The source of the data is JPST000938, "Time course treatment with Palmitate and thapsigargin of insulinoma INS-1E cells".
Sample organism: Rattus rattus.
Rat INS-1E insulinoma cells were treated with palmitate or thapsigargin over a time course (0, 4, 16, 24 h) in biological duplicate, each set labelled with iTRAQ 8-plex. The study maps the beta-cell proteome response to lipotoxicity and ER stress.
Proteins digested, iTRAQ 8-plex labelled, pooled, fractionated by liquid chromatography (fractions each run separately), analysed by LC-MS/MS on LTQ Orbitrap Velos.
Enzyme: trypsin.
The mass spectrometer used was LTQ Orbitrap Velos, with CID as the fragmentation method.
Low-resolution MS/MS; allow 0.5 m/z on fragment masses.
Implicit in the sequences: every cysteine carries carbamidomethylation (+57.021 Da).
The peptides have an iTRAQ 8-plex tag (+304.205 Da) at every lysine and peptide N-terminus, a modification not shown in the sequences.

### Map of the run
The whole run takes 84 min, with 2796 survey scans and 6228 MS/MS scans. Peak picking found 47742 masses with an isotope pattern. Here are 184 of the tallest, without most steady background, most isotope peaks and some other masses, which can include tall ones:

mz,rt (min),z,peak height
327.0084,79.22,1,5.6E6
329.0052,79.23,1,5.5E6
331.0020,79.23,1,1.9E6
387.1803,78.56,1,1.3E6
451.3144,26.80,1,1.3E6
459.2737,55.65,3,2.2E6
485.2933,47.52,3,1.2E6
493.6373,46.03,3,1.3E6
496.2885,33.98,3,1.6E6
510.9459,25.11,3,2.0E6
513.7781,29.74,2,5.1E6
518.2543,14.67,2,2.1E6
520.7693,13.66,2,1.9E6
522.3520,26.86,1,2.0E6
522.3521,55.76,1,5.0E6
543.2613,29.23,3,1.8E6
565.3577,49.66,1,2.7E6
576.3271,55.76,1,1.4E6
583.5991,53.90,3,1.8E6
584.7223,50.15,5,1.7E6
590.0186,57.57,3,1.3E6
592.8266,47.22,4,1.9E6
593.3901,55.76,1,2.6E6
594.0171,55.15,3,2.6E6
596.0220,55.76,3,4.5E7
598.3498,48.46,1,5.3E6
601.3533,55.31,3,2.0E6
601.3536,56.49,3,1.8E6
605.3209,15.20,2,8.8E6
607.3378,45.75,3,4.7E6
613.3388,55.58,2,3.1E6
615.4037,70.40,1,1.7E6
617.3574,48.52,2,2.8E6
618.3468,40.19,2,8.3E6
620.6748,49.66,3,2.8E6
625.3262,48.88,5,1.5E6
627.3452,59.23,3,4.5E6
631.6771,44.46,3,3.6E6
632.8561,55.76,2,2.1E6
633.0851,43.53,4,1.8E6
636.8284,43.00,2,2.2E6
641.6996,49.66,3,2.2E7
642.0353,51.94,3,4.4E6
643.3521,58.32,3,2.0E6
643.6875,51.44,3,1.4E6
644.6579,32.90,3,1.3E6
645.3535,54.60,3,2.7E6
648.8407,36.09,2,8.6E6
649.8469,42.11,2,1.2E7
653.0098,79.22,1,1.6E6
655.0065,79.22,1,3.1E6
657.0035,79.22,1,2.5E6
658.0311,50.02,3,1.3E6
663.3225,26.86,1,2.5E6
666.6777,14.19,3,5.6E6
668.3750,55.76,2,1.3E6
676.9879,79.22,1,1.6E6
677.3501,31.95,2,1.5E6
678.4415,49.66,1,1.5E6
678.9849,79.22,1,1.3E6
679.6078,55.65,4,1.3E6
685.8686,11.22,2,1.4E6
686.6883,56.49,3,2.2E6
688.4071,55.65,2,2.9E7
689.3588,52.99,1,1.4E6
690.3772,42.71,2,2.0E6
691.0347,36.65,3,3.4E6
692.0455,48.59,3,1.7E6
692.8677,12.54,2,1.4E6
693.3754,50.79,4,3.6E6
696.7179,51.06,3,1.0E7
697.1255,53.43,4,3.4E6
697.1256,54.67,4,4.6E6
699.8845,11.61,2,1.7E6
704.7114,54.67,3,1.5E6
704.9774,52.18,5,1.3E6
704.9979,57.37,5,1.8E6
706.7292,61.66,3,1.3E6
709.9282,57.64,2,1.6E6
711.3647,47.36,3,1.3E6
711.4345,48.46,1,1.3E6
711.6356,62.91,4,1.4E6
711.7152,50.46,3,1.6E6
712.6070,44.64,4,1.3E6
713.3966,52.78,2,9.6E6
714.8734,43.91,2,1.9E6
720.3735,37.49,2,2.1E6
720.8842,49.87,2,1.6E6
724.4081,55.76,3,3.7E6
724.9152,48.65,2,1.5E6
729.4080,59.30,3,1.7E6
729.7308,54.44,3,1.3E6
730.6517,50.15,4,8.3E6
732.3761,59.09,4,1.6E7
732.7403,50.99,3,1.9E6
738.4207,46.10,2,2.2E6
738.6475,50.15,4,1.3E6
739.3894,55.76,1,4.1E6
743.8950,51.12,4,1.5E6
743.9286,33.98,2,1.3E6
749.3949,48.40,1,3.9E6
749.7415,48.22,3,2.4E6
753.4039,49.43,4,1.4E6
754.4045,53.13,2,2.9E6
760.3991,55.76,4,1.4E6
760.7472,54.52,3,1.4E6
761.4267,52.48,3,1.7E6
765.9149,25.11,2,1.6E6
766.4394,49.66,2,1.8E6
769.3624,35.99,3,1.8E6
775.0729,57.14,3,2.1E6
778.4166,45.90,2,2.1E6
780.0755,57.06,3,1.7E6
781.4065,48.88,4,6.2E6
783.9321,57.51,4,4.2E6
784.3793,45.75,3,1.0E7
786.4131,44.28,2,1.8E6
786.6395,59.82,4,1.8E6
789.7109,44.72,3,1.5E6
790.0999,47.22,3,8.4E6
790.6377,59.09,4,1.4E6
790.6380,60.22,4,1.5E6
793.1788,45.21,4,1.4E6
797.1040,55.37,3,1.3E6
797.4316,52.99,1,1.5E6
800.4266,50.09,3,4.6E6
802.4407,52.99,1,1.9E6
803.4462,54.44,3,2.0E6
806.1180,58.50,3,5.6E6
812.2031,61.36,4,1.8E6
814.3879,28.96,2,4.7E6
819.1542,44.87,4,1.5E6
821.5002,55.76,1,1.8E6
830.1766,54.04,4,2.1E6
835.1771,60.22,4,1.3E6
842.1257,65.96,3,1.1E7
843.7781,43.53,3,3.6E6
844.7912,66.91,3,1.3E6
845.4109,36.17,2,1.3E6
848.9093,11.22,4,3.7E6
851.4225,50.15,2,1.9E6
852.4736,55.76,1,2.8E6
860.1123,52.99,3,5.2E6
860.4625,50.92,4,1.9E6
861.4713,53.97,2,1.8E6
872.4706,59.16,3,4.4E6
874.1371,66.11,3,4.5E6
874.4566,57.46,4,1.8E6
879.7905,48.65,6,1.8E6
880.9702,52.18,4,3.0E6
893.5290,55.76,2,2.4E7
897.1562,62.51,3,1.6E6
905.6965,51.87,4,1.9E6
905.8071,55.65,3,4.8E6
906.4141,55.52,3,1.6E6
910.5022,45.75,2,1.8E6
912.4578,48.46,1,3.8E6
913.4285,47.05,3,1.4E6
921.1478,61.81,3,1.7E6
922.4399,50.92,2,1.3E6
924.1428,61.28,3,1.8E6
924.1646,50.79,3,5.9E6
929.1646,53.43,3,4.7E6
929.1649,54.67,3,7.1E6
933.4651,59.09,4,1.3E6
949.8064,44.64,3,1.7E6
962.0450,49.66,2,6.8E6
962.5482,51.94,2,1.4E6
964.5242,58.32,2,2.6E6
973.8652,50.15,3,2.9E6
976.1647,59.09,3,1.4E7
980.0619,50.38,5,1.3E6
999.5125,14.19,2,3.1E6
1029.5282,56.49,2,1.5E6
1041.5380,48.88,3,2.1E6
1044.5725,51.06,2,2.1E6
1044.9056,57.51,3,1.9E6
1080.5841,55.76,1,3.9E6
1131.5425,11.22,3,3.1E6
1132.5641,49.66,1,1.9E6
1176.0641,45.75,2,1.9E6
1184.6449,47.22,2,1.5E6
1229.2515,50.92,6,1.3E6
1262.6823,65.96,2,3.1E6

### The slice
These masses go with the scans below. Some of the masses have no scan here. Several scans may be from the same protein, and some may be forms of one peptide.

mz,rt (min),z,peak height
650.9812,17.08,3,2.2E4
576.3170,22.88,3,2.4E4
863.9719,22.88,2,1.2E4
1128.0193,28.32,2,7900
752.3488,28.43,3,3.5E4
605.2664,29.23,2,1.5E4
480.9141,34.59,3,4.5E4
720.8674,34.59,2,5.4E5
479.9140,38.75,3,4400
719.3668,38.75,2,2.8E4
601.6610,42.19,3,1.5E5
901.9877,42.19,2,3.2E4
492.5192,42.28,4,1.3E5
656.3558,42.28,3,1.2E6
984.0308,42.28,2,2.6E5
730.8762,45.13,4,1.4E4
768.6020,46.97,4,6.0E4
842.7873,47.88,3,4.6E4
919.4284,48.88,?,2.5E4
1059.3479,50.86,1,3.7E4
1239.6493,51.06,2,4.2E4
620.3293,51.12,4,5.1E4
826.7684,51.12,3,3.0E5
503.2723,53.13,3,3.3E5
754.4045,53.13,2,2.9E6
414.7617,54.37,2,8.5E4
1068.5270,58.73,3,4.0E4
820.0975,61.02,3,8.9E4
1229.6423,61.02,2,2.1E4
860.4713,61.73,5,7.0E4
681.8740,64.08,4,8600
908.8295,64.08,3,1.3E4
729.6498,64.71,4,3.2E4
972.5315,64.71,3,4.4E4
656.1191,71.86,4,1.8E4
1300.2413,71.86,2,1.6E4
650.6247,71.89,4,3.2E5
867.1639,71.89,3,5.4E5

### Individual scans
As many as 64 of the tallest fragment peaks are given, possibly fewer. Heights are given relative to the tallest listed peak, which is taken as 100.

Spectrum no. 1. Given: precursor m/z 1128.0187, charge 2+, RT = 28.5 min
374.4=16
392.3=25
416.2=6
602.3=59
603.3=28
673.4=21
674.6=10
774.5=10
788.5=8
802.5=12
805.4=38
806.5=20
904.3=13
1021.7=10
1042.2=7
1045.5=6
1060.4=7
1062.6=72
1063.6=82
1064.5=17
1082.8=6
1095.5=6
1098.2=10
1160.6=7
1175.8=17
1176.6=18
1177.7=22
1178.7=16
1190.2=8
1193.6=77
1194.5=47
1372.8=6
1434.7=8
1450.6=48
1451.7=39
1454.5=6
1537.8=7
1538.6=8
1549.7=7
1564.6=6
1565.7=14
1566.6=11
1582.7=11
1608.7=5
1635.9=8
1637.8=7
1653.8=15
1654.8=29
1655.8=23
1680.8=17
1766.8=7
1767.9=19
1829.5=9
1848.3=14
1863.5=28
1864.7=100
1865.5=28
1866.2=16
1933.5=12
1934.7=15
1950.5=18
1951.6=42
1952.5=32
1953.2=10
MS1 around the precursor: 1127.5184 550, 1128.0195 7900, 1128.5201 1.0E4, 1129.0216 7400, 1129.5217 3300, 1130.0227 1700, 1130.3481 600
Proposed sequence: SPSNDCLDCQTAPSSGVR - almost certain, 99%
Protein: Family with sequence similarity 135, member A (Fam135a, A0A8I5ZQV8, Rattus norvegicus)
Peak labels: 392.3 = b1+, 602.3 = y6+, 603.3 = y6+ iso1, 673.4 = y7+ or b4-NH3+, 774.5 = y8+, 788.5 = b5-NH3+, 805.4 = b5+, 806.5 = b5+ iso1, 1045.5 = y10-NH3+, 1060.4 = b7-H2O+, 1062.6 = y10+, 1160.6 = y11-NH3+, 1176.6 = b8-NH3+, 1177.7 = y11+, 1178.7 = y11+ iso1, 1193.6 = b8+, 1194.5 = b8+ iso1, 1450.6 = y13+, 1451.7 = y13+ iso1, 1564.6 = b11-H2O+, 1565.7 = y14+, 1566.6 = y14+ iso1, 1582.7 = b11+, 1635.9 = b12-H2O+, 1653.8 = b12+, 1766.8 = y16+

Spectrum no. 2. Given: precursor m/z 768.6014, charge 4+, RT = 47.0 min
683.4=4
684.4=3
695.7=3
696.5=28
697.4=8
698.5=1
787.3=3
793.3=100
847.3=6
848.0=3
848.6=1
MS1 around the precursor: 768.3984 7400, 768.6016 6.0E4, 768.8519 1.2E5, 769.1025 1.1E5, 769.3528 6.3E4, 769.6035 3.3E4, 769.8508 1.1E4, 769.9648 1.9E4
Proposed sequence: FEDPRDAEDAIYGRNGYDYGQCR - about even, 60% / none of these - about even, 40%
Protein: Serine/arginine-rich splicing factor 9 (Srsf9, Q5PPI1, Rattus norvegicus), if the peptide is right
Peak labels: 683.4 = y5+, 696.5 = b3+, 697.4 = b3+ iso1

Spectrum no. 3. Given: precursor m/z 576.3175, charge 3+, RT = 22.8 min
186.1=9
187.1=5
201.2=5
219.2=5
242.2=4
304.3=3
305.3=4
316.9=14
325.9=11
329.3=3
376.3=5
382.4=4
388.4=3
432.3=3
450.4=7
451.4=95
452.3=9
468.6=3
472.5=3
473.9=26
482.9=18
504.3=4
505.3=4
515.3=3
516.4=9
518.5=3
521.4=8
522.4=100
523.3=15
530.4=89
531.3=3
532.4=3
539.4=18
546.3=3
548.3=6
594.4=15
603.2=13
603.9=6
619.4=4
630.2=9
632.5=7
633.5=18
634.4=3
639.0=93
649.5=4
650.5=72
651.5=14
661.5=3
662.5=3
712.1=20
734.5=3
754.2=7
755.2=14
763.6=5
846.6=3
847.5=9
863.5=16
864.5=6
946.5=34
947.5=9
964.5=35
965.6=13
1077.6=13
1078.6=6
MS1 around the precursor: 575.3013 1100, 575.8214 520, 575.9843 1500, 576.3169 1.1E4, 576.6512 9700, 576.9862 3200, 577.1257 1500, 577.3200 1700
Proposed sequence: AENDETLQAK - almost certain, 99%
Protein: Treacher Collins Franceschetti syndrome 1, homolog (Predicted), isoform CRA_a (Tcof1_predicted, A6IXE0, Rattus norvegicus)
Peak labels: 325.9 = y3++, 376.3 = b1+, 382.4 = y4++, 432.3 = b5++, 451.4 = y1+, 452.3 = y1+ iso1, 473.9 = b6-H2O++, 482.9 = b6++, 522.4 = y2+, 523.3 = y2+ iso1, 530.4 = b7-H2O++, 539.4 = b7++, 594.4 = b8-H2O++, 619.4 = b3+, 630.2 = b9-H2O++, 632.5 = y3-H2O+, 633.5 = y3-NH3+, 634.4 = y3-NH3+ iso1, 639.0 = b9++, 650.5 = y3+, 651.5 = y3+ iso1, 734.5 = b4+, 763.6 = y4+, 846.6 = y5-H2O+, 863.5 = b5+, 946.5 = b6-H2O+, 947.5 = b6-H2O+ iso1, 964.5 = b6+, 965.6 = b6+ iso1, 1077.6 = b7+, 1078.6 = b7+ iso1

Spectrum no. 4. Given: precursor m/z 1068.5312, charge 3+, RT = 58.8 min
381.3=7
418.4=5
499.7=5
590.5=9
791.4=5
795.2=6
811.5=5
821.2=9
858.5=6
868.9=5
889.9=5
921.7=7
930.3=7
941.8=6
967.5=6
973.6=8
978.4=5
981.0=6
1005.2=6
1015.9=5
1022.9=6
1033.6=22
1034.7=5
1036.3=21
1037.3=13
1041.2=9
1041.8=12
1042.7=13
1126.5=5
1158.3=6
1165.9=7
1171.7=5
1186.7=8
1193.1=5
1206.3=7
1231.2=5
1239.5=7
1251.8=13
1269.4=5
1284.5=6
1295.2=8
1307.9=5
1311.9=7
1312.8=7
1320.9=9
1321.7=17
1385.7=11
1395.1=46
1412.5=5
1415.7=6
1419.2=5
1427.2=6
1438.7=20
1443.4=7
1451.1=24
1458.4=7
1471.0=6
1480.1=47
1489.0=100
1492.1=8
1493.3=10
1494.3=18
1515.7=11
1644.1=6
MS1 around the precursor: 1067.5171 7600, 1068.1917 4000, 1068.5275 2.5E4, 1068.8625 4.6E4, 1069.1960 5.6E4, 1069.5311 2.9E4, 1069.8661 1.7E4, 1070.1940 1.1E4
Proposed sequence: no confident match

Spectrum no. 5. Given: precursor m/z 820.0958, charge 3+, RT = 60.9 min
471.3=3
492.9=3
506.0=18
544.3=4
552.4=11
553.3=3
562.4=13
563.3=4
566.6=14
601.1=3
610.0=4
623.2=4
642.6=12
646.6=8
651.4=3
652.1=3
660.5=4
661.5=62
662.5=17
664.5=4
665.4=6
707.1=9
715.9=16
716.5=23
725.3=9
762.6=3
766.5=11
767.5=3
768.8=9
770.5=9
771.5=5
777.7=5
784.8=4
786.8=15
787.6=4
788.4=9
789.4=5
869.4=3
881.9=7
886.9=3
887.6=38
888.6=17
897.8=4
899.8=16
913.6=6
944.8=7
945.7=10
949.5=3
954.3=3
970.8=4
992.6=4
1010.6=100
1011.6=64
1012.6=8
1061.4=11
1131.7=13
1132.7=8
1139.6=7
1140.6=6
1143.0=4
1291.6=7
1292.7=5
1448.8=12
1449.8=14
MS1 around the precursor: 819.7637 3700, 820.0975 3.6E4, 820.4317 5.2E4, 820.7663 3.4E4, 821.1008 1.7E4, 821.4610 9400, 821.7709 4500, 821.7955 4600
Proposed sequence: GTVVPEPFSTEPFTLDVYR - almost certain, 99%
Protein: UDP-N-acetylglucosamine transferase subunit ALG13 (Alg13, Q5I0K7, Rattus norvegicus)
Peak labels: 506.0 = y8++, 552.4 = y4+, 553.3 = y4+ iso1, 562.4 = b3+, 563.3 = b3+ iso1, 566.6 = b8++, 610.0 = b9++, 651.4 = b10-H2O++, 660.5 = b10++, 661.5 = b4+, 662.5 = b4+ iso1, 664.5 = y11++, 665.4 = y5+, 715.9 = b11-H2O++, 725.3 = b11++, 766.5 = y6+, 767.5 = y6+ iso1, 786.8 = y13++, 887.6 = b6+, 888.6 = b6+ iso1, 899.8 = y15++, 913.6 = y7+, 992.6 = y8-H2O+, 1010.6 = y8+, 1061.4 = b17++, 1131.7 = b8+, 1132.7 = b8+ iso1, 1139.6 = y9+, 1140.6 = y9+ iso1, 1448.8 = b11+

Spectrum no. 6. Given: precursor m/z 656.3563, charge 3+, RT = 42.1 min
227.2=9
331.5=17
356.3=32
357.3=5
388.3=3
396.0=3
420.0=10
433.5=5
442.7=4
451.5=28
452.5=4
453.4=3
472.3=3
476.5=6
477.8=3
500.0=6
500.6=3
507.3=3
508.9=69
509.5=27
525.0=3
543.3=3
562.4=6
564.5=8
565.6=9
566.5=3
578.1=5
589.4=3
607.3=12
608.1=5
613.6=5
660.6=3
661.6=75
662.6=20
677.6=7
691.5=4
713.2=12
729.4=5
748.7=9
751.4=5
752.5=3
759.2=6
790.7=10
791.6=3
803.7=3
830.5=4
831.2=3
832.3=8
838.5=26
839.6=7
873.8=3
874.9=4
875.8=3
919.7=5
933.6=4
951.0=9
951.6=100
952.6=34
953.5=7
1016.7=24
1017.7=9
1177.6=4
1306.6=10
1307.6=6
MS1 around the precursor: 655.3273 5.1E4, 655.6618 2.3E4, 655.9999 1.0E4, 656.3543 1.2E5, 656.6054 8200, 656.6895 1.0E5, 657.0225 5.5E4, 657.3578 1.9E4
Proposed sequence: GAEEM(ox)LPEEPLK - almost certain, 99%
Protein: Endoplasmic reticulum aminopeptidase 1 (Erap1, Q9JJ22, Rattus norvegicus)
Peak labels: 331.5 = y3++, 396.0 = y4++, 420.0 = b5++, 451.5 = y1+, 452.5 = y1+ iso1, 476.5 = b6++, 500.0 = y6-H2O++, 508.9 = y6++, 525.0 = b7++, 562.4 = b3+, 564.5 = y2+, 565.6 = y7++, 589.4 = b8++, 661.6 = y3+, 662.6 = y3+ iso1, 691.5 = b4+, 790.7 = y4+, 791.6 = y4+ iso1, 803.7 = y11++, 838.5 = b5+, 839.6 = b5+ iso1, 919.7 = y5+, 933.6 = b6-H2O+, 951.6 = b6+, 952.6 = b6+ iso1, 1016.7 = y6+, 1017.7 = y6+ iso1, 1177.6 = b8+, 1306.6 = b9+, 1307.6 = b9+ iso1

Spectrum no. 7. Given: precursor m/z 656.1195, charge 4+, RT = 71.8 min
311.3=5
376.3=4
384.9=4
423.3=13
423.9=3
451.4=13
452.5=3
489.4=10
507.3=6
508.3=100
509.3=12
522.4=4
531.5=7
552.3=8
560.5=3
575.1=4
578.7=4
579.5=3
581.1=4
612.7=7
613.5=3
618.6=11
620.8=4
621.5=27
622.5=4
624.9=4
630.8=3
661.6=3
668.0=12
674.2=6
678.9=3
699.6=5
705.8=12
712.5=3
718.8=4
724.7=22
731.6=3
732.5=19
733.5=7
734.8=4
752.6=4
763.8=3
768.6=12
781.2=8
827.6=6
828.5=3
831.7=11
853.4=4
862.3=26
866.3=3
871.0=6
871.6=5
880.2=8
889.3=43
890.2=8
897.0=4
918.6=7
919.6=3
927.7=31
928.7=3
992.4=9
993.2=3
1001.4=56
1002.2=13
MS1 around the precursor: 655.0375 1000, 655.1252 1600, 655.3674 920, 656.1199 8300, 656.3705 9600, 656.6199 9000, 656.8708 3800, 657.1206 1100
Proposed sequence: AIENIDTLTNLESLFLGK with a sodium ion in place of a proton (+21.982 Da); the site is not settled - highly likely, 90%
Protein: Protein phosphatase 1 regulatory subunit 7 (Ppp1r7, Q5HZV9, Rattus norvegicus)
Peak labels: 376.3 = b1+, 423.3 = b5++, 451.4 = y1+, 452.5 = y1+ iso1, 489.4 = b2+, 508.3 = y2+, 509.3 = y2+ iso1, 618.6 = b3+, 621.5 = y3+, 622.5 = y3+ iso1, 724.7 = y10++, 732.5 = b4+, 733.5 = b4+ iso1, 768.6 = y4+, 781.2 = y11++, 831.7 = y12++, 871.0 = b13++, 880.2 = y13-H2O++, 889.3 = y13++, 927.7 = b14++, 1001.4 = b15++

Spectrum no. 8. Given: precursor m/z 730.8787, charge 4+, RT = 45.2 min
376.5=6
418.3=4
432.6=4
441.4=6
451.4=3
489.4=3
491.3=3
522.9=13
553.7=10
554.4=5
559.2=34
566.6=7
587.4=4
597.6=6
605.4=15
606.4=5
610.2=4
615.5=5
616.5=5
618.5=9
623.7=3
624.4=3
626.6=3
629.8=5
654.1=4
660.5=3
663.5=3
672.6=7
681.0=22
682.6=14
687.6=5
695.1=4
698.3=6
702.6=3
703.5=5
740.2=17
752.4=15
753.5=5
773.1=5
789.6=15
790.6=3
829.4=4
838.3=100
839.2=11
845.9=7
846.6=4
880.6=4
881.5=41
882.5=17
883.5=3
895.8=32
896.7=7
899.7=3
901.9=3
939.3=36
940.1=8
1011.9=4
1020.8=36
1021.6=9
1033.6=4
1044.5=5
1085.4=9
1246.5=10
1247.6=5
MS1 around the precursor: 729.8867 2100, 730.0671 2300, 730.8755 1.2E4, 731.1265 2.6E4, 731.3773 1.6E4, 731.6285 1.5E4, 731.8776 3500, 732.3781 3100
Proposed sequence: ADNFEYSDPVDGSISKNQGLR - almost certain, 99%
Protein: Phosphoglucomutase-1 (Pgm1, P38652, Rattus norvegicus)
Peak labels: 491.3 = b2+, 522.9 = b6++, 559.2 = y13+++, 605.4 = b3+, 606.4 = b3+ iso1, 681.0 = y16+++, 682.6 = y10++, 740.2 = y11++, 752.4 = b4+, 753.5 = b4+ iso1, 789.6 = y12++, 838.3 = y13++, 881.5 = b5+, 882.5 = b5+ iso1, 895.8 = y14++, 939.3 = y15++, 1020.8 = y16++, 1044.5 = b6+, 1085.4 = y17++, 1246.5 = b8+, 1247.6 = b8+ iso1

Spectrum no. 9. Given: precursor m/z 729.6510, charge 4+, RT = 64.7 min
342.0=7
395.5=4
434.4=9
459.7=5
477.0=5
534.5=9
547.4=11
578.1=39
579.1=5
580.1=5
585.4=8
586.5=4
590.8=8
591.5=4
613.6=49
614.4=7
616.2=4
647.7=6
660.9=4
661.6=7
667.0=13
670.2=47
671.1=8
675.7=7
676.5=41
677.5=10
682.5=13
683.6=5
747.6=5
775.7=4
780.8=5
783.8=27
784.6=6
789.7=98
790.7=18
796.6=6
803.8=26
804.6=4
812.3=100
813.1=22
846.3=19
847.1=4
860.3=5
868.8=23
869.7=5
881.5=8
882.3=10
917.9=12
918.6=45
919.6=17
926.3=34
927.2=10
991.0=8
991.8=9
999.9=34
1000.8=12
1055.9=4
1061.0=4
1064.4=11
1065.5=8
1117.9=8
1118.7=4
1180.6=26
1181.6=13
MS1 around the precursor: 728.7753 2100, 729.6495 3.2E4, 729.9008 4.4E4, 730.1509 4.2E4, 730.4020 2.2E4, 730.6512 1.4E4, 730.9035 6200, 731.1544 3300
Proposed sequence: ELELEFDLGNLLASDRNPPTVLR - almost certain, 99%
Protein: Ribosome biogenesis regulatory protein homolog (Rrs1, A1A5P2, Rattus norvegicus)
Peak labels: 342.0 = y6++, 434.4 = b1+, 477.0 = y8++, 534.5 = y9++, 547.4 = b2+, 578.1 = y10++, 585.4 = y5+, 586.5 = y5+ iso1, 613.6 = y11++, 670.2 = y12++, 676.5 = b3+, 677.5 = b3+ iso1, 682.5 = y6+, 683.6 = y6+ iso1, 783.8 = y14++, 789.7 = b11++, 796.6 = y7+, 812.3 = y15++, 846.3 = b12++, 868.8 = y16++, 881.5 = b13++, 918.6 = b5+, 919.6 = b5+ iso1, 926.3 = y17++, 999.9 = y18++, 1064.4 = y19++, 1117.9 = b17++, 1180.6 = b7+, 1181.6 = b7+ iso1

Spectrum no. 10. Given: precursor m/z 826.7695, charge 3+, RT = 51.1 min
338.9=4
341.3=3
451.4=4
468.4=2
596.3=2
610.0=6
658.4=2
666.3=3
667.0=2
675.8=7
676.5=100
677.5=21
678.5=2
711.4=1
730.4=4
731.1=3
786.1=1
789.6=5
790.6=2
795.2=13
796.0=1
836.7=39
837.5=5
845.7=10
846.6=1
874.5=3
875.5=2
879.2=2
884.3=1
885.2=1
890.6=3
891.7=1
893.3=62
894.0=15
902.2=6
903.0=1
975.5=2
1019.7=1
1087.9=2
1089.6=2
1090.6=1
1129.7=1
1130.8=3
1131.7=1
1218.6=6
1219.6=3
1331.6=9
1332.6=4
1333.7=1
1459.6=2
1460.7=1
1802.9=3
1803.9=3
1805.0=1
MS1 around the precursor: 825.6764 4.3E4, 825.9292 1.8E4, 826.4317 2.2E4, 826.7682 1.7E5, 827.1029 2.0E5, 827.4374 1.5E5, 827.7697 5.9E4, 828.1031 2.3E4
Proposed sequence: YQDYTNELQETLPQK - almost certain, 99%
Protein: Serine/threonine-protein kinase TBK1 (Tbk1, D4A7D3, Rattus norvegicus)
Peak labels: 338.9 = y3++, 451.4 = y1+, 468.4 = b1+, 610.0 = b7++, 666.3 = b8++, 676.5 = y3+, 677.5 = y3+ iso1, 711.4 = b3+, 730.4 = b9++, 789.6 = y4+, 790.6 = y4+ iso1, 795.2 = b10++, 836.7 = b11-H2O++, 845.7 = b11++, 874.5 = b4+, 875.5 = b4+ iso1, 890.6 = y5+, 891.7 = y5+ iso1, 893.3 = b12-H2O++, 902.2 = b12++, 975.5 = b5+, 1019.7 = y6+, 1089.6 = b6+, 1090.6 = b6+ iso1, 1130.8 = y7-NH3+, 1131.7 = y7-NH3+ iso1, 1218.6 = b7+, 1219.6 = b7+ iso1, 1331.6 = b8+, 1332.6 = b8+ iso1, 1802.9 = b12+, 1803.9 = b12+ iso1

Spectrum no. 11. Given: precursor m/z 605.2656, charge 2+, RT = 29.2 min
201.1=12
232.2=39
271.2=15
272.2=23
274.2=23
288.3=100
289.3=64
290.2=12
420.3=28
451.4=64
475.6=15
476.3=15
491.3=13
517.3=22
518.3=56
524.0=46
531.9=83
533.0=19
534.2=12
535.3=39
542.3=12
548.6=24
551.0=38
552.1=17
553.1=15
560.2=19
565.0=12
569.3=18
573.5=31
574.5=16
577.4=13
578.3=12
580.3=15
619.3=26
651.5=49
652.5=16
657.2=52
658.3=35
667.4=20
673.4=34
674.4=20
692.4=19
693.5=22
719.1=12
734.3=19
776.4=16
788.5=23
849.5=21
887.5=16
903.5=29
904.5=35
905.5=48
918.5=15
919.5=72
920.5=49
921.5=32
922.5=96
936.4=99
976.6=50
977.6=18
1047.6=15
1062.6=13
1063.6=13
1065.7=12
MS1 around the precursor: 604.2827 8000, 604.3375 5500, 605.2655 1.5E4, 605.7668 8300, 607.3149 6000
Proposed sequence: none found

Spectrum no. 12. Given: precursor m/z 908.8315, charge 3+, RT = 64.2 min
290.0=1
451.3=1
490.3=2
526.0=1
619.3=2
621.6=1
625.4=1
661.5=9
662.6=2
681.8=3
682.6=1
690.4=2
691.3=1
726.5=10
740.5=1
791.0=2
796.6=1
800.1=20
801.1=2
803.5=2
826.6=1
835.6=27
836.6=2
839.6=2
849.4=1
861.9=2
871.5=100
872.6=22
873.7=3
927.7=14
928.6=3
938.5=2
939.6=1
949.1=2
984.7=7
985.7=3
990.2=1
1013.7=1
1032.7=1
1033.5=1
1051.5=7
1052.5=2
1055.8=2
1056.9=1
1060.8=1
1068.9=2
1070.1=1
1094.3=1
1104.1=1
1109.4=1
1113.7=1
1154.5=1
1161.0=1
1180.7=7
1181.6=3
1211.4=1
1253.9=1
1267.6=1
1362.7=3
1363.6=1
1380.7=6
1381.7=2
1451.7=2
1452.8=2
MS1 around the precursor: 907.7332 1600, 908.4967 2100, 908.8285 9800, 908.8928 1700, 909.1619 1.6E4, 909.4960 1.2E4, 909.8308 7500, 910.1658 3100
Proposed sequence: GTDECAIESIAM(ox)AAIPIPKL - almost certain, 99%
Protein: Dipeptidyl peptidase 1 (Ctsc, P80067, Rattus norvegicus)
Peak labels: 661.5 = y3+, 662.6 = y3+ iso1, 681.8 = b10-H2O++, 726.5 = b11++, 791.0 = b12-H2O++, 800.1 = b12++, 835.6 = b13++, 927.7 = b15++, 984.7 = y6+, 985.7 = y6+ iso1, 1051.5 = b7+, 1052.5 = b7+ iso1, 1180.7 = b8+, 1181.6 = b8+ iso1, 1362.7 = b10-H2O+, 1363.6 = b10-H2O+ iso1, 1380.7 = b10+, 1381.7 = b10+ iso1, 1451.7 = b11+, 1452.8 = b11+ iso1

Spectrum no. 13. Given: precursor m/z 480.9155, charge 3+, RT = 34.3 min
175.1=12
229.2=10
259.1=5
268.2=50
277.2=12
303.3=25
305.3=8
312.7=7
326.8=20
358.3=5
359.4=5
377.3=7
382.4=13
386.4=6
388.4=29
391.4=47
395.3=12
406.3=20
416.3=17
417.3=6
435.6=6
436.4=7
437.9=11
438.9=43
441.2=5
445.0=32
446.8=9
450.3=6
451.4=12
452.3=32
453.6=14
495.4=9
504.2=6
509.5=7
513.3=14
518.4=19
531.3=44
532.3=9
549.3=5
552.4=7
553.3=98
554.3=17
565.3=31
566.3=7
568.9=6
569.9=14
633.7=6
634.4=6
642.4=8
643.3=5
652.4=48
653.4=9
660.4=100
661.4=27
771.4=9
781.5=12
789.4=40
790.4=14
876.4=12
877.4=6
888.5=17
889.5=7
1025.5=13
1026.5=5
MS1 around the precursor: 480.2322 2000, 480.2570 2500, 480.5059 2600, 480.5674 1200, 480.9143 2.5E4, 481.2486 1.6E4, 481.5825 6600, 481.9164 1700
Proposed sequence: TM(ox)VEEDLQR - almost certain, 99%
Protein: Golgin A3 (Golga3, D3ZLD5, Rattus norvegicus)
Peak labels: 175.1 = y1+, 277.2 = b2++, 303.3 = y2+, 326.8 = b3++, 382.4 = b4-H2O++, 391.4 = b4++, 395.3 = y6++, 406.3 = b1+, 416.3 = y3+, 417.3 = y3+ iso1, 445.0 = y7++, 446.8 = b5-H2O++, 509.5 = y8-H2O++, 513.3 = b6++ or y4-H2O+, 518.4 = y8++, 531.3 = y4+, 532.3 = y4+ iso1, 553.3 = b2+, 554.3 = b2+ iso1, 569.9 = b7++, 642.4 = y5-H2O+, 652.4 = b3+, 653.4 = b3+ iso1, 660.4 = y5+, 661.4 = y5+ iso1, 771.4 = y6-H2O+, 781.5 = b4+, 789.4 = y6+, 790.4 = y6+ iso1, 888.5 = y7+, 889.5 = y7+ iso1, 1025.5 = b6+, 1026.5 = b6+ iso1

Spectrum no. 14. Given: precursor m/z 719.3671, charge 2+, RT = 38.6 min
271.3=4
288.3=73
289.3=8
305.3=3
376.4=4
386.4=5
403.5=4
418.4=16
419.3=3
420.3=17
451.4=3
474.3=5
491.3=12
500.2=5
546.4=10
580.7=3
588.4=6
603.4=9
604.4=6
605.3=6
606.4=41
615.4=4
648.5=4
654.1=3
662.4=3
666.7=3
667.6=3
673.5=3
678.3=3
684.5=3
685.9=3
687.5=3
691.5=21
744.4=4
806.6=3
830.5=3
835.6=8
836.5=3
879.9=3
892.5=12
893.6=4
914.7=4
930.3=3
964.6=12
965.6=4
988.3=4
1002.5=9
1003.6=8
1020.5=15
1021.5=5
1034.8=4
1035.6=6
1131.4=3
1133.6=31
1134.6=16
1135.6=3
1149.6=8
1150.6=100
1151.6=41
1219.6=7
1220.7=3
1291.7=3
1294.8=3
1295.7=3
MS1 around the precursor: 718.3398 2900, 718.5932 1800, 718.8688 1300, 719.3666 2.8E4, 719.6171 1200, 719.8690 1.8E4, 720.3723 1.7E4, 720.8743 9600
Proposed sequence: LQCEEADLR - almost certain, 99%
Protein: DENN domain containing 5B (Dennd5b, A0A8I5ZYN4, Rattus norvegicus)
Peak labels: 271.3 = y2-NH3+, 288.3 = y2+, 386.4 = y3-NH3+, 418.4 = b1+, 419.3 = b1+ iso1, 474.3 = y4+, 546.4 = b2+, 603.4 = y5+, 835.6 = b4+, 836.5 = b4+ iso1, 892.5 = y7+, 893.6 = y7+ iso1, 964.6 = b5+, 965.6 = b5+ iso1, 1002.5 = y8-H2O+, 1020.5 = y8+, 1021.5 = y8+ iso1, 1035.6 = b6+, 1133.6 = b7-NH3+, 1134.6 = b7-NH3+ iso1, 1150.6 = b7+, 1151.6 = b7+ iso1

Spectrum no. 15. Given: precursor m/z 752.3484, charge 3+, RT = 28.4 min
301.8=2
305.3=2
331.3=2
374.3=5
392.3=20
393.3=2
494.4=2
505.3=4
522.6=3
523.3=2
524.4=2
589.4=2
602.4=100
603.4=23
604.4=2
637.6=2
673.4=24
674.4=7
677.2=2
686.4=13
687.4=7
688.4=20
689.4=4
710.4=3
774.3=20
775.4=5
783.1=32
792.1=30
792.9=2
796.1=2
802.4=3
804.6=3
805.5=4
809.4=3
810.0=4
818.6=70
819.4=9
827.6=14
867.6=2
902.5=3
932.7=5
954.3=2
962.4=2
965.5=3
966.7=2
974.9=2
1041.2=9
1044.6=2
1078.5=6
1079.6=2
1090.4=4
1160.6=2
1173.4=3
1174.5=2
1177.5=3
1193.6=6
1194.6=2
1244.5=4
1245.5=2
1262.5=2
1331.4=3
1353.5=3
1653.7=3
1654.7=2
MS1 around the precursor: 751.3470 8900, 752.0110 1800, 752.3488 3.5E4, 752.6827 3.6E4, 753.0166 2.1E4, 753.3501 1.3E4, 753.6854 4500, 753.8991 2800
Same neutral mass as scan 1, in a different charge state and at about the same time. Recurring here: that scan's b1+, b5+, b8+, b12+, y6+ and y11+.
Proposed sequence: SPSNDCLDCQTAPSSGVR - almost certain, 99%
Protein: Family with sequence similarity 135, member A (Fam135a, A0A8I5ZQV8, Rattus norvegicus)
Peak labels: 301.8 = y6++, 331.3 = y3+, 392.3 = b1+, 393.3 = b1+ iso1, 505.3 = y5+, 602.4 = y6+, 603.4 = y6+ iso1, 673.4 = y7+, 674.4 = y7+ iso1, 774.3 = y8+ or y14-H2O++, 783.1 = b11-H2O++ or y14++, 792.1 = b11++, 805.5 = b5+, 818.6 = b12-H2O++, 827.6 = b12++, 902.5 = y9+, 932.7 = y17++, 965.5 = b6+, 1041.2 = b17++, 1078.5 = b7+, 1079.6 = b7+ iso1, 1177.5 = y11+, 1193.6 = b8+, 1194.6 = b8+ iso1, 1353.5 = b9+, 1653.7 = b12+, 1654.7 = b12+ iso1

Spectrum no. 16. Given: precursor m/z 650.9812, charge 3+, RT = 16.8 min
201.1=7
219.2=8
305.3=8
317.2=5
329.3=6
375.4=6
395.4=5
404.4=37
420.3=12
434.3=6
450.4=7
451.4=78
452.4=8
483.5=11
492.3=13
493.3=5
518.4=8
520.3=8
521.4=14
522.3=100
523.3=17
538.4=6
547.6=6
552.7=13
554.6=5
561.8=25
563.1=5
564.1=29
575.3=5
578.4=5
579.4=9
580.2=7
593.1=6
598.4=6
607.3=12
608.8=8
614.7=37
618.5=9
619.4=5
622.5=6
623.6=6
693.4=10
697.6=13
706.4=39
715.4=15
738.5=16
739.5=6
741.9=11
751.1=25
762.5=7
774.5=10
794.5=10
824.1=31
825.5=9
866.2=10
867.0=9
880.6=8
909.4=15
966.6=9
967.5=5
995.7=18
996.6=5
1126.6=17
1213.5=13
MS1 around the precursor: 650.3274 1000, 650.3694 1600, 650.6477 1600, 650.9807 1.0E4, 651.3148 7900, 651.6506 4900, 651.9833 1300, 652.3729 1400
Proposed sequence: VCETDGCSSEAK - almost certain, 99%
Protein: Methionine aminopeptidase (Metap1, D3ZE72, Rattus norvegicus)
Peak labels: 404.4 = b1+, 434.3 = y1-NH3+, 451.4 = y1+, 452.4 = y1+ iso1, 522.3 = y2+, 523.3 = y2+ iso1, 564.1 = b7++, 579.4 = y8++, 598.4 = b8-H2O++, 607.3 = b8++, 693.4 = b3+, 706.4 = b10-H2O++, 715.4 = b10++, 738.5 = y4+, 739.5 = y4+ iso1, 741.9 = b11-H2O++, 751.1 = b11++, 774.5 = y11++, 794.5 = b4+, 825.5 = y5+, 909.4 = b5+, 966.6 = b6+, 1126.6 = b7+, 1213.5 = b8+

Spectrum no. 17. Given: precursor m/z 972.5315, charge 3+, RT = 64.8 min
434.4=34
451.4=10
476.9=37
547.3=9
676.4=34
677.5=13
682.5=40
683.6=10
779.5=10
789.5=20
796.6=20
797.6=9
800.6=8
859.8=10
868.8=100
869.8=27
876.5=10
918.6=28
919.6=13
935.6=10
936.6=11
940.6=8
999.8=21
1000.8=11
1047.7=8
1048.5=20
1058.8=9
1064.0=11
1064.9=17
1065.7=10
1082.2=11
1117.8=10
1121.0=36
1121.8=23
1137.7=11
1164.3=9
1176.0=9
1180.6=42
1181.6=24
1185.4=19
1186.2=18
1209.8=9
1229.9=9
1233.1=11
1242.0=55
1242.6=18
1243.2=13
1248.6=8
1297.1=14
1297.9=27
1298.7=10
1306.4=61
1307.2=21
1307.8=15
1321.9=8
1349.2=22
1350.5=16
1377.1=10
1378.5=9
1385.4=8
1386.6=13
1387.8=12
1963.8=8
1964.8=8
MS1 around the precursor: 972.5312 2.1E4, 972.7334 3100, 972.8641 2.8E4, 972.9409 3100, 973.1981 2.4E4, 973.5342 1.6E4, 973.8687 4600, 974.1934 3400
The same neutral mass as scan 9, at another charge and at about the same time. Shared peaks include scan 9's b7+, b17++, y6+, y7+, y8++, y16++, y18++ and y19++.
Proposed sequence: ELELEFDLGNLLASDRNPPTVLR - almost certain, 99%
Protein: Ribosome biogenesis regulatory protein homolog (Rrs1, A1A5P2, Rattus norvegicus)
Peak labels: 434.4 = b1+, 476.9 = y8++, 547.3 = b2+, 676.4 = b3+, 677.5 = b3+ iso1, 682.5 = y6+, 683.6 = y6+ iso1, 779.5 = y7-NH3+, 789.5 = b4+ or b11++, 796.6 = y7+, 797.6 = y7+ iso1, 868.8 = y16++, 918.6 = b5+, 919.6 = b5+ iso1, 935.6 = y8-NH3+, 999.8 = y18++, 1064.0 = y19++, 1117.8 = b17++, 1121.0 = y20++, 1137.7 = y10-NH3+, 1180.6 = b7+, 1181.6 = b7+ iso1, 1185.4 = y21++, 1242.0 = y22++, 1321.9 = y12-NH3+

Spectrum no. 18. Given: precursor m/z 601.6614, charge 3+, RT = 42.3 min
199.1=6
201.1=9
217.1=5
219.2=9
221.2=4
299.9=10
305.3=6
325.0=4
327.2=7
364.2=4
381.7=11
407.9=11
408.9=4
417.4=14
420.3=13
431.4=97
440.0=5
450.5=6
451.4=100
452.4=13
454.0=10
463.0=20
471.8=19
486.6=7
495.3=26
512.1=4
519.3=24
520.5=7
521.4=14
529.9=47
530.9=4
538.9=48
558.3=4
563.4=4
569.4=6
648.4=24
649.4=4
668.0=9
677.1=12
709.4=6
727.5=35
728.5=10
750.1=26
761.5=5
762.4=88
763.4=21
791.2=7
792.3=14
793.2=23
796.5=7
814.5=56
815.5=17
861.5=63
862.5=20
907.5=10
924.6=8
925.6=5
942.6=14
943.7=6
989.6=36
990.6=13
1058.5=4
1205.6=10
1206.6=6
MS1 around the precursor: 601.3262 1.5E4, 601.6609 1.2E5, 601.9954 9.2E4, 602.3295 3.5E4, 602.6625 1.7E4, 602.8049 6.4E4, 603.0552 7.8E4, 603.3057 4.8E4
Proposed sequence: DVENVQSEFK - almost certain, 99%
Protein: Similar to 9230105E10Rik protein (Trim5, F7FKX1, Rattus norvegicus)
Peak labels: 299.9 = y2++, 364.2 = y3++, 381.7 = b4++, 407.9 = y4++, 420.3 = b1+, 431.4 = b5++, 451.4 = y1+, 452.4 = y1+ iso1, 463.0 = y5-H2O++, 471.8 = y5++, 495.3 = b6++, 519.3 = b2+, 520.5 = b2+ iso1, 521.4 = y6++, 529.9 = b7-H2O++, 538.9 = b7++, 569.4 = y7-H2O++, 648.4 = b3+, 649.4 = b3+ iso1, 668.0 = b9-H2O++, 677.1 = b9++, 709.4 = y3-H2O+, 727.5 = y3+, 728.5 = y3+ iso1, 762.4 = b4+, 763.4 = b4+ iso1, 796.5 = y4-H2O+, 814.5 = y4+, 815.5 = y4+ iso1, 861.5 = b5+, 862.5 = b5+ iso1, 924.6 = y5-H2O+, 925.6 = y5-H2O+ iso1, 942.6 = y5+, 943.7 = y5+ iso1, 989.6 = b6+, 990.6 = b6+ iso1, 1058.5 = b7-H2O+, 1205.6 = b8+, 1206.6 = b8+ iso1

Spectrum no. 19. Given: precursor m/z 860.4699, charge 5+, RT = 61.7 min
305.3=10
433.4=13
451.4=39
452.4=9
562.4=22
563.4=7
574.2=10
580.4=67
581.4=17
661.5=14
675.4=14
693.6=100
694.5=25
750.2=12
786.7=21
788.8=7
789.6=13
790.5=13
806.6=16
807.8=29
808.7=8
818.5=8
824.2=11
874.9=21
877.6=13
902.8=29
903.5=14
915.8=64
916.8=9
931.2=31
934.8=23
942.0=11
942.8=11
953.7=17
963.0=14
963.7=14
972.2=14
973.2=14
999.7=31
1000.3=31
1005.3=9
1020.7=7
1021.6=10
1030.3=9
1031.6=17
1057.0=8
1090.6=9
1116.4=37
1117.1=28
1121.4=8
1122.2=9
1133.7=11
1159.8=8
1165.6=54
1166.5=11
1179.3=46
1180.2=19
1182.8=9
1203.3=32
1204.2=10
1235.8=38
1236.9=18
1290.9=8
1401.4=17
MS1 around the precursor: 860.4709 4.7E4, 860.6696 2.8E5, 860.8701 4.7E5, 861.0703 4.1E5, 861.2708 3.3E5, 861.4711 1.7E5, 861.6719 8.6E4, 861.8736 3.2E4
Proposed sequence: none found

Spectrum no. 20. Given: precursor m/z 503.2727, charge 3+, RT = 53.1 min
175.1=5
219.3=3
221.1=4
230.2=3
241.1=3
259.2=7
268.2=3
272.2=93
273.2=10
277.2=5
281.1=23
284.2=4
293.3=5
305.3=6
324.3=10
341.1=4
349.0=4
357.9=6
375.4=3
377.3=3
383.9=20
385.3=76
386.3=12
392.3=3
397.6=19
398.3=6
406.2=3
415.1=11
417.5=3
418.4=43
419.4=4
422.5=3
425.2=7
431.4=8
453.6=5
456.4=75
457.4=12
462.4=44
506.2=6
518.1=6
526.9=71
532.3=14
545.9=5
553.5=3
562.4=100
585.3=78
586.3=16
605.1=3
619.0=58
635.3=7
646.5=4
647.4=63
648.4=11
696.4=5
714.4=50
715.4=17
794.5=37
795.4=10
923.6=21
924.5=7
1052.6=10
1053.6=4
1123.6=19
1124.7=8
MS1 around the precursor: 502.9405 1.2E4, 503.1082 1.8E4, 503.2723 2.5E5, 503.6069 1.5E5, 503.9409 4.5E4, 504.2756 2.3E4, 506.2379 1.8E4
Proposed sequence: INDFEEAIPR - almost certain, 99%
Protein: Protein wntless homolog (Wls, Q6P689, Rattus norvegicus)
Peak labels: 175.1 = y1+, 272.2 = y2+, 284.2 = y5-H2O++, 293.3 = y5++, 324.3 = b3++, 357.9 = y6++, 385.3 = y3+, 386.3 = y3+ iso1, 418.4 = b1+, 419.4 = b1+ iso1, 431.4 = y7++, 456.4 = y4+, 457.4 = y4+ iso1, 462.4 = b5++, 526.9 = b6++, 532.3 = b2+, 545.9 = y9++, 562.4 = b7++, 585.3 = y5+, 586.3 = y5+ iso1, 619.0 = b8++, 647.4 = b3+, 648.4 = b3+ iso1, 696.4 = y6-H2O+, 714.4 = y6+, 715.4 = y6+ iso1, 794.5 = b4+, 795.4 = b4+ iso1, 923.6 = b5+, 924.5 = b5+ iso1, 1052.6 = b6+, 1053.6 = b6+ iso1, 1123.6 = b7+, 1124.7 = b7+ iso1

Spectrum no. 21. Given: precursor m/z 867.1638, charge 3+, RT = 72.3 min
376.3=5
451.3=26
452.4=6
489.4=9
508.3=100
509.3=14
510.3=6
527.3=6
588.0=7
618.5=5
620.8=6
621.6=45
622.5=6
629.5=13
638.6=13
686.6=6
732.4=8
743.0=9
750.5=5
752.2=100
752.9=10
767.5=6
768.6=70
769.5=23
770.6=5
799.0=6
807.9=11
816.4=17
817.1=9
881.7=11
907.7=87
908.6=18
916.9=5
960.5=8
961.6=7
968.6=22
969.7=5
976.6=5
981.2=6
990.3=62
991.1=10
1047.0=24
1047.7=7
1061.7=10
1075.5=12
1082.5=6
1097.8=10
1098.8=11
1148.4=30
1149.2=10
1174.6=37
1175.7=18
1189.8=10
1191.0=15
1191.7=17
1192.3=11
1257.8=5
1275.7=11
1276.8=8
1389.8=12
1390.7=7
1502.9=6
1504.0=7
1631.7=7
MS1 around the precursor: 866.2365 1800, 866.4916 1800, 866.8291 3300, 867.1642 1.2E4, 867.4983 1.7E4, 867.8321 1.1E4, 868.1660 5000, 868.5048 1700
Relative to scan 7, this peptide measures about 21.98 Da lighter. Shared peaks include scan 7's b1+, b2+, b3+, b4+, y1+, y2+, y3+ and y4+. Shifted by that mass, divided by the ion's charge: scan 7's b15++ to 990.3.
Proposed sequence: AIENIDTLTNLESLFLGK - almost certain, 99%
Protein: Protein phosphatase 1 regulatory subunit 7 (Ppp1r7, Q5HZV9, Rattus norvegicus)
Peak labels: 376.3 = b1+, 451.3 = y1+, 452.4 = y1+ iso1, 489.4 = b2+, 508.3 = y2+, 509.3 = y2+ iso1, 618.5 = b3+, 621.6 = y3+, 622.5 = y3+ iso1, 629.5 = b9-H2O++, 638.6 = b9++, 686.6 = b10-H2O++, 732.4 = b4+, 743.0 = b11-H2O++, 750.5 = y4-H2O+, 752.2 = b11++, 768.6 = y4+, 769.5 = y4+ iso1, 816.4 = b12++, 881.7 = y5+, 907.7 = b14-H2O++, 960.5 = b6+, 968.6 = y6+, 969.7 = y6+ iso1, 981.2 = b15-H2O++, 990.3 = b15++, 1047.0 = b16++ or y16-H2O++, 1061.7 = b7+, 1075.5 = b17++, 1097.8 = y7+, 1174.6 = b8+, 1175.7 = b8+ iso1, 1257.8 = b9-H2O+, 1275.7 = b9+, 1276.8 = b9+ iso1, 1389.8 = b10+, 1390.7 = b10+ iso1, 1502.9 = b11+

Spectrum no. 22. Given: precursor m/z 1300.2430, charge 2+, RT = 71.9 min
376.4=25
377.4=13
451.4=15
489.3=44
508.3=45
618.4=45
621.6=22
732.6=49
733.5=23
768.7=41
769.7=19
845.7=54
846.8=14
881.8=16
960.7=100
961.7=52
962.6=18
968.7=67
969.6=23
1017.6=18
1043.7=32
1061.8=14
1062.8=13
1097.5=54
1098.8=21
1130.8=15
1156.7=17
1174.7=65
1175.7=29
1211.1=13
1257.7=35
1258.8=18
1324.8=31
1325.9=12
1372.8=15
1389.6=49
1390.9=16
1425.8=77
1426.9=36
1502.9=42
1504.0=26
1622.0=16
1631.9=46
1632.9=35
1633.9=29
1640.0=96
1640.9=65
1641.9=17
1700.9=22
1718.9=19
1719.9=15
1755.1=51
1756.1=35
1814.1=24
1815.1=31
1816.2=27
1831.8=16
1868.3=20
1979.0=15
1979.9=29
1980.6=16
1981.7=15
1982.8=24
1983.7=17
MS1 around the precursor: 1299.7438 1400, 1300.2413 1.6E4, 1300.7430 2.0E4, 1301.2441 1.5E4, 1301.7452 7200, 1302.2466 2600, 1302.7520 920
Same neutral mass as scan 21, in a different charge state and at about the same time. The peaks in common include that scan's b6+, b8+, b11+, y1+, y2+, y3+, y6+ and y7+.
Proposed sequence: AIENIDTLTNLESLFLGK - almost certain, 99%
Protein: Protein phosphatase 1 regulatory subunit 7 (Ppp1r7, Q5HZV9, Rattus norvegicus)
Peak labels: 376.4 = b1+, 451.4 = y1+, 489.3 = b2+, 508.3 = y2+, 618.4 = b3+, 621.6 = y3+, 732.6 = b4+, 733.5 = b4+ iso1, 845.7 = b5+, 846.8 = b5+ iso1, 960.7 = b6+, 961.7 = b6+ iso1, 968.7 = y6+, 969.6 = y6+ iso1, 1043.7 = b7-H2O+, 1097.5 = y7+, 1156.7 = b8-H2O+, 1174.7 = b8+, 1175.7 = b8+ iso1, 1257.7 = b9-H2O+, 1258.8 = b9-H2O+ iso1, 1324.8 = y9+, 1325.9 = y9+ iso1, 1372.8 = b10-NH3+, 1425.8 = y10+, 1426.9 = y10+ iso1, 1502.9 = b11+, 1504.0 = b11+ iso1, 1622.0 = y12-H2O+, 1631.9 = b12+, 1632.9 = b12+ iso1, 1640.0 = y12+, 1640.9 = y12+ iso1, 1700.9 = b13-H2O+, 1718.9 = b13+, 1719.9 = b13+ iso1, 1755.1 = y13+, 1756.1 = y13+ iso1, 1979.0 = b15+

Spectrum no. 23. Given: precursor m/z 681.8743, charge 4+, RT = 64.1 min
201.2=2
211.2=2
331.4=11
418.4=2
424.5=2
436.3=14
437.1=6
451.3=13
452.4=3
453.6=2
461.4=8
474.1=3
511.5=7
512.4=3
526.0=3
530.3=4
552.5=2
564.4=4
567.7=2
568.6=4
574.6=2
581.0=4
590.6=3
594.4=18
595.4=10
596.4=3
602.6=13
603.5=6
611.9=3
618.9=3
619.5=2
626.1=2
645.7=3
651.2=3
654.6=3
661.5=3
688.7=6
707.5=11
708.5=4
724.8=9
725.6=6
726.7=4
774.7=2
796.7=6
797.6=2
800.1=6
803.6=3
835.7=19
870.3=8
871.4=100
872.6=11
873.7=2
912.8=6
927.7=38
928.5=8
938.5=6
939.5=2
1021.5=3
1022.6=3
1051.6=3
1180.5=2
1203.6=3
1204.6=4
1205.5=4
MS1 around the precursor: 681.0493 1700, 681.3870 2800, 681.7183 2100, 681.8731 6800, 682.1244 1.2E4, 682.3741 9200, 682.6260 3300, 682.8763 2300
The same neutral mass as scan 12, at another charge and at about the same time. Recurring here: that scan's b7+, b8+, b12++, b13++, b15++ and y3+.
Proposed sequence: GTDECAIESIAM(ox)AAIPIPKL - highly likely, 90%
Protein: Dipeptidyl peptidase 1 (Ctsc, P80067, Rattus norvegicus)
Peak labels: 331.4 = y3++, 436.3 = y5++, 564.4 = y2+, 661.5 = y3+, 707.5 = b4+, 708.5 = b4+ iso1, 774.7 = y4+, 800.1 = b12++, 835.7 = b13++, 927.7 = b15++, 938.5 = b6+, 939.5 = b6+ iso1, 1051.6 = b7+, 1180.5 = b8+

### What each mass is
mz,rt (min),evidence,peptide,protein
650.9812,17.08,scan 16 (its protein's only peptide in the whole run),VCETDGCSSEAK,Metap1 (rests on one peptide)
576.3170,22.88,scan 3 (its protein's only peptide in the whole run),AENDETLQAK,"Treacher Collins Franceschetti syndrome 1, homolog (Predicted), isoform CRA_a (A6IXE0) (rests on one peptide)"
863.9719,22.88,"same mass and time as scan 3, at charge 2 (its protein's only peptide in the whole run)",AENDETLQAK,"Treacher Collins Franceschetti syndrome 1, homolog (Predicted), isoform CRA_a (A6IXE0) (rests on one peptide)"
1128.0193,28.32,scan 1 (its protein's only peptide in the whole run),SPSNDCLDCQTAPSSGVR,Fam135a (rests on one peptide)
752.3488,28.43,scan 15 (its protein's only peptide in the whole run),SPSNDCLDCQTAPSSGVR,Fam135a (rests on one peptide)
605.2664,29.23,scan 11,unassigned,-
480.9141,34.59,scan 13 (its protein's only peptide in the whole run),TM(ox)VEEDLQR,Golga3 (rests on one peptide)
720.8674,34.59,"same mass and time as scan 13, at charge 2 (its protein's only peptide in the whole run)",TM(ox)VEEDLQR,Golga3 (rests on one peptide)
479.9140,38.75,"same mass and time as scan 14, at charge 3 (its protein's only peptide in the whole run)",LQCEEADLR,Dennd5b (rests on one peptide)
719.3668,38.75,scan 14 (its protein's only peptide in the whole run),LQCEEADLR,Dennd5b (rests on one peptide)
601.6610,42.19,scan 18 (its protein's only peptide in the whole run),DVENVQSEFK,Trim5 (rests on one peptide)
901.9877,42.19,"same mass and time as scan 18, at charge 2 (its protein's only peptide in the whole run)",DVENVQSEFK,Trim5 (rests on one peptide)
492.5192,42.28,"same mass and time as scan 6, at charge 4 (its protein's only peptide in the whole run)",GAEEM(ox)LPEEPLK,Erap1 (rests on one peptide)
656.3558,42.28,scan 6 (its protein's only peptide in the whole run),GAEEM(ox)LPEEPLK,Erap1 (rests on one peptide)
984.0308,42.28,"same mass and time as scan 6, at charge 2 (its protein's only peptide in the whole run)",GAEEM(ox)LPEEPLK,Erap1 (rests on one peptide)
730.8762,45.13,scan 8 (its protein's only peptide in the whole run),ADNFEYSDPVDGSISKNQGLR,Pgm1 (rests on one peptide)
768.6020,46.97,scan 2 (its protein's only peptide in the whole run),FEDPRDAEDAIYGRNGYDYGQCR (uncertain),"Srsf9, if the peptide is right (rests on one peptide)"
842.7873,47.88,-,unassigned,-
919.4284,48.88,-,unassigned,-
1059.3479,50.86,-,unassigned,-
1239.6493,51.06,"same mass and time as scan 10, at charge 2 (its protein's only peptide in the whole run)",YQDYTNELQETLPQK,Tbk1 (rests on one peptide)
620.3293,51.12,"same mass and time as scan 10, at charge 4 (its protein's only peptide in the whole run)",YQDYTNELQETLPQK,Tbk1 (rests on one peptide)
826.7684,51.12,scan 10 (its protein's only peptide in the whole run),YQDYTNELQETLPQK,Tbk1 (rests on one peptide)
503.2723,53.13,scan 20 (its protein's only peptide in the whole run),INDFEEAIPR,Wls (rests on one peptide)
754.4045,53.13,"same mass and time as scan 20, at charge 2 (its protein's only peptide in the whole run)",INDFEEAIPR,Wls (rests on one peptide)
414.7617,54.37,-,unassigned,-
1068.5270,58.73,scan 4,unassigned,-
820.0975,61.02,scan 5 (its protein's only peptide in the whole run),GTVVPEPFSTEPFTLDVYR,Alg13 (rests on one peptide)
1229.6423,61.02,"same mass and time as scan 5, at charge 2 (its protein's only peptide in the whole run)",GTVVPEPFSTEPFTLDVYR,Alg13 (rests on one peptide)
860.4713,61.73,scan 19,unassigned,-
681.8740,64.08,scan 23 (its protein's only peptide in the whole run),GTDECAIESIAM(ox)AAIPIPKL,Ctsc (rests on one peptide)
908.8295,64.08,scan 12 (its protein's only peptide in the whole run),GTDECAIESIAM(ox)AAIPIPKL,Ctsc (rests on one peptide)
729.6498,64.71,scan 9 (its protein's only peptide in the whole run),ELELEFDLGNLLASDRNPPTVLR,Rrs1 (rests on one peptide)
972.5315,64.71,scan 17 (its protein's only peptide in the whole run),ELELEFDLGNLLASDRNPPTVLR,Rrs1 (rests on one peptide)
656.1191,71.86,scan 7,"AIENIDTLTNLESLFLGK and a sodium ion in place of a proton (+21.982 Da), position not fixed by the fragments",Ppp1r7
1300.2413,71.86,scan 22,AIENIDTLTNLESLFLGK,Ppp1r7
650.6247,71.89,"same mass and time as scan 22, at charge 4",AIENIDTLTNLESLFLGK,Ppp1r7
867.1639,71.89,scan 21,AIENIDTLTNLESLFLGK,Ppp1r7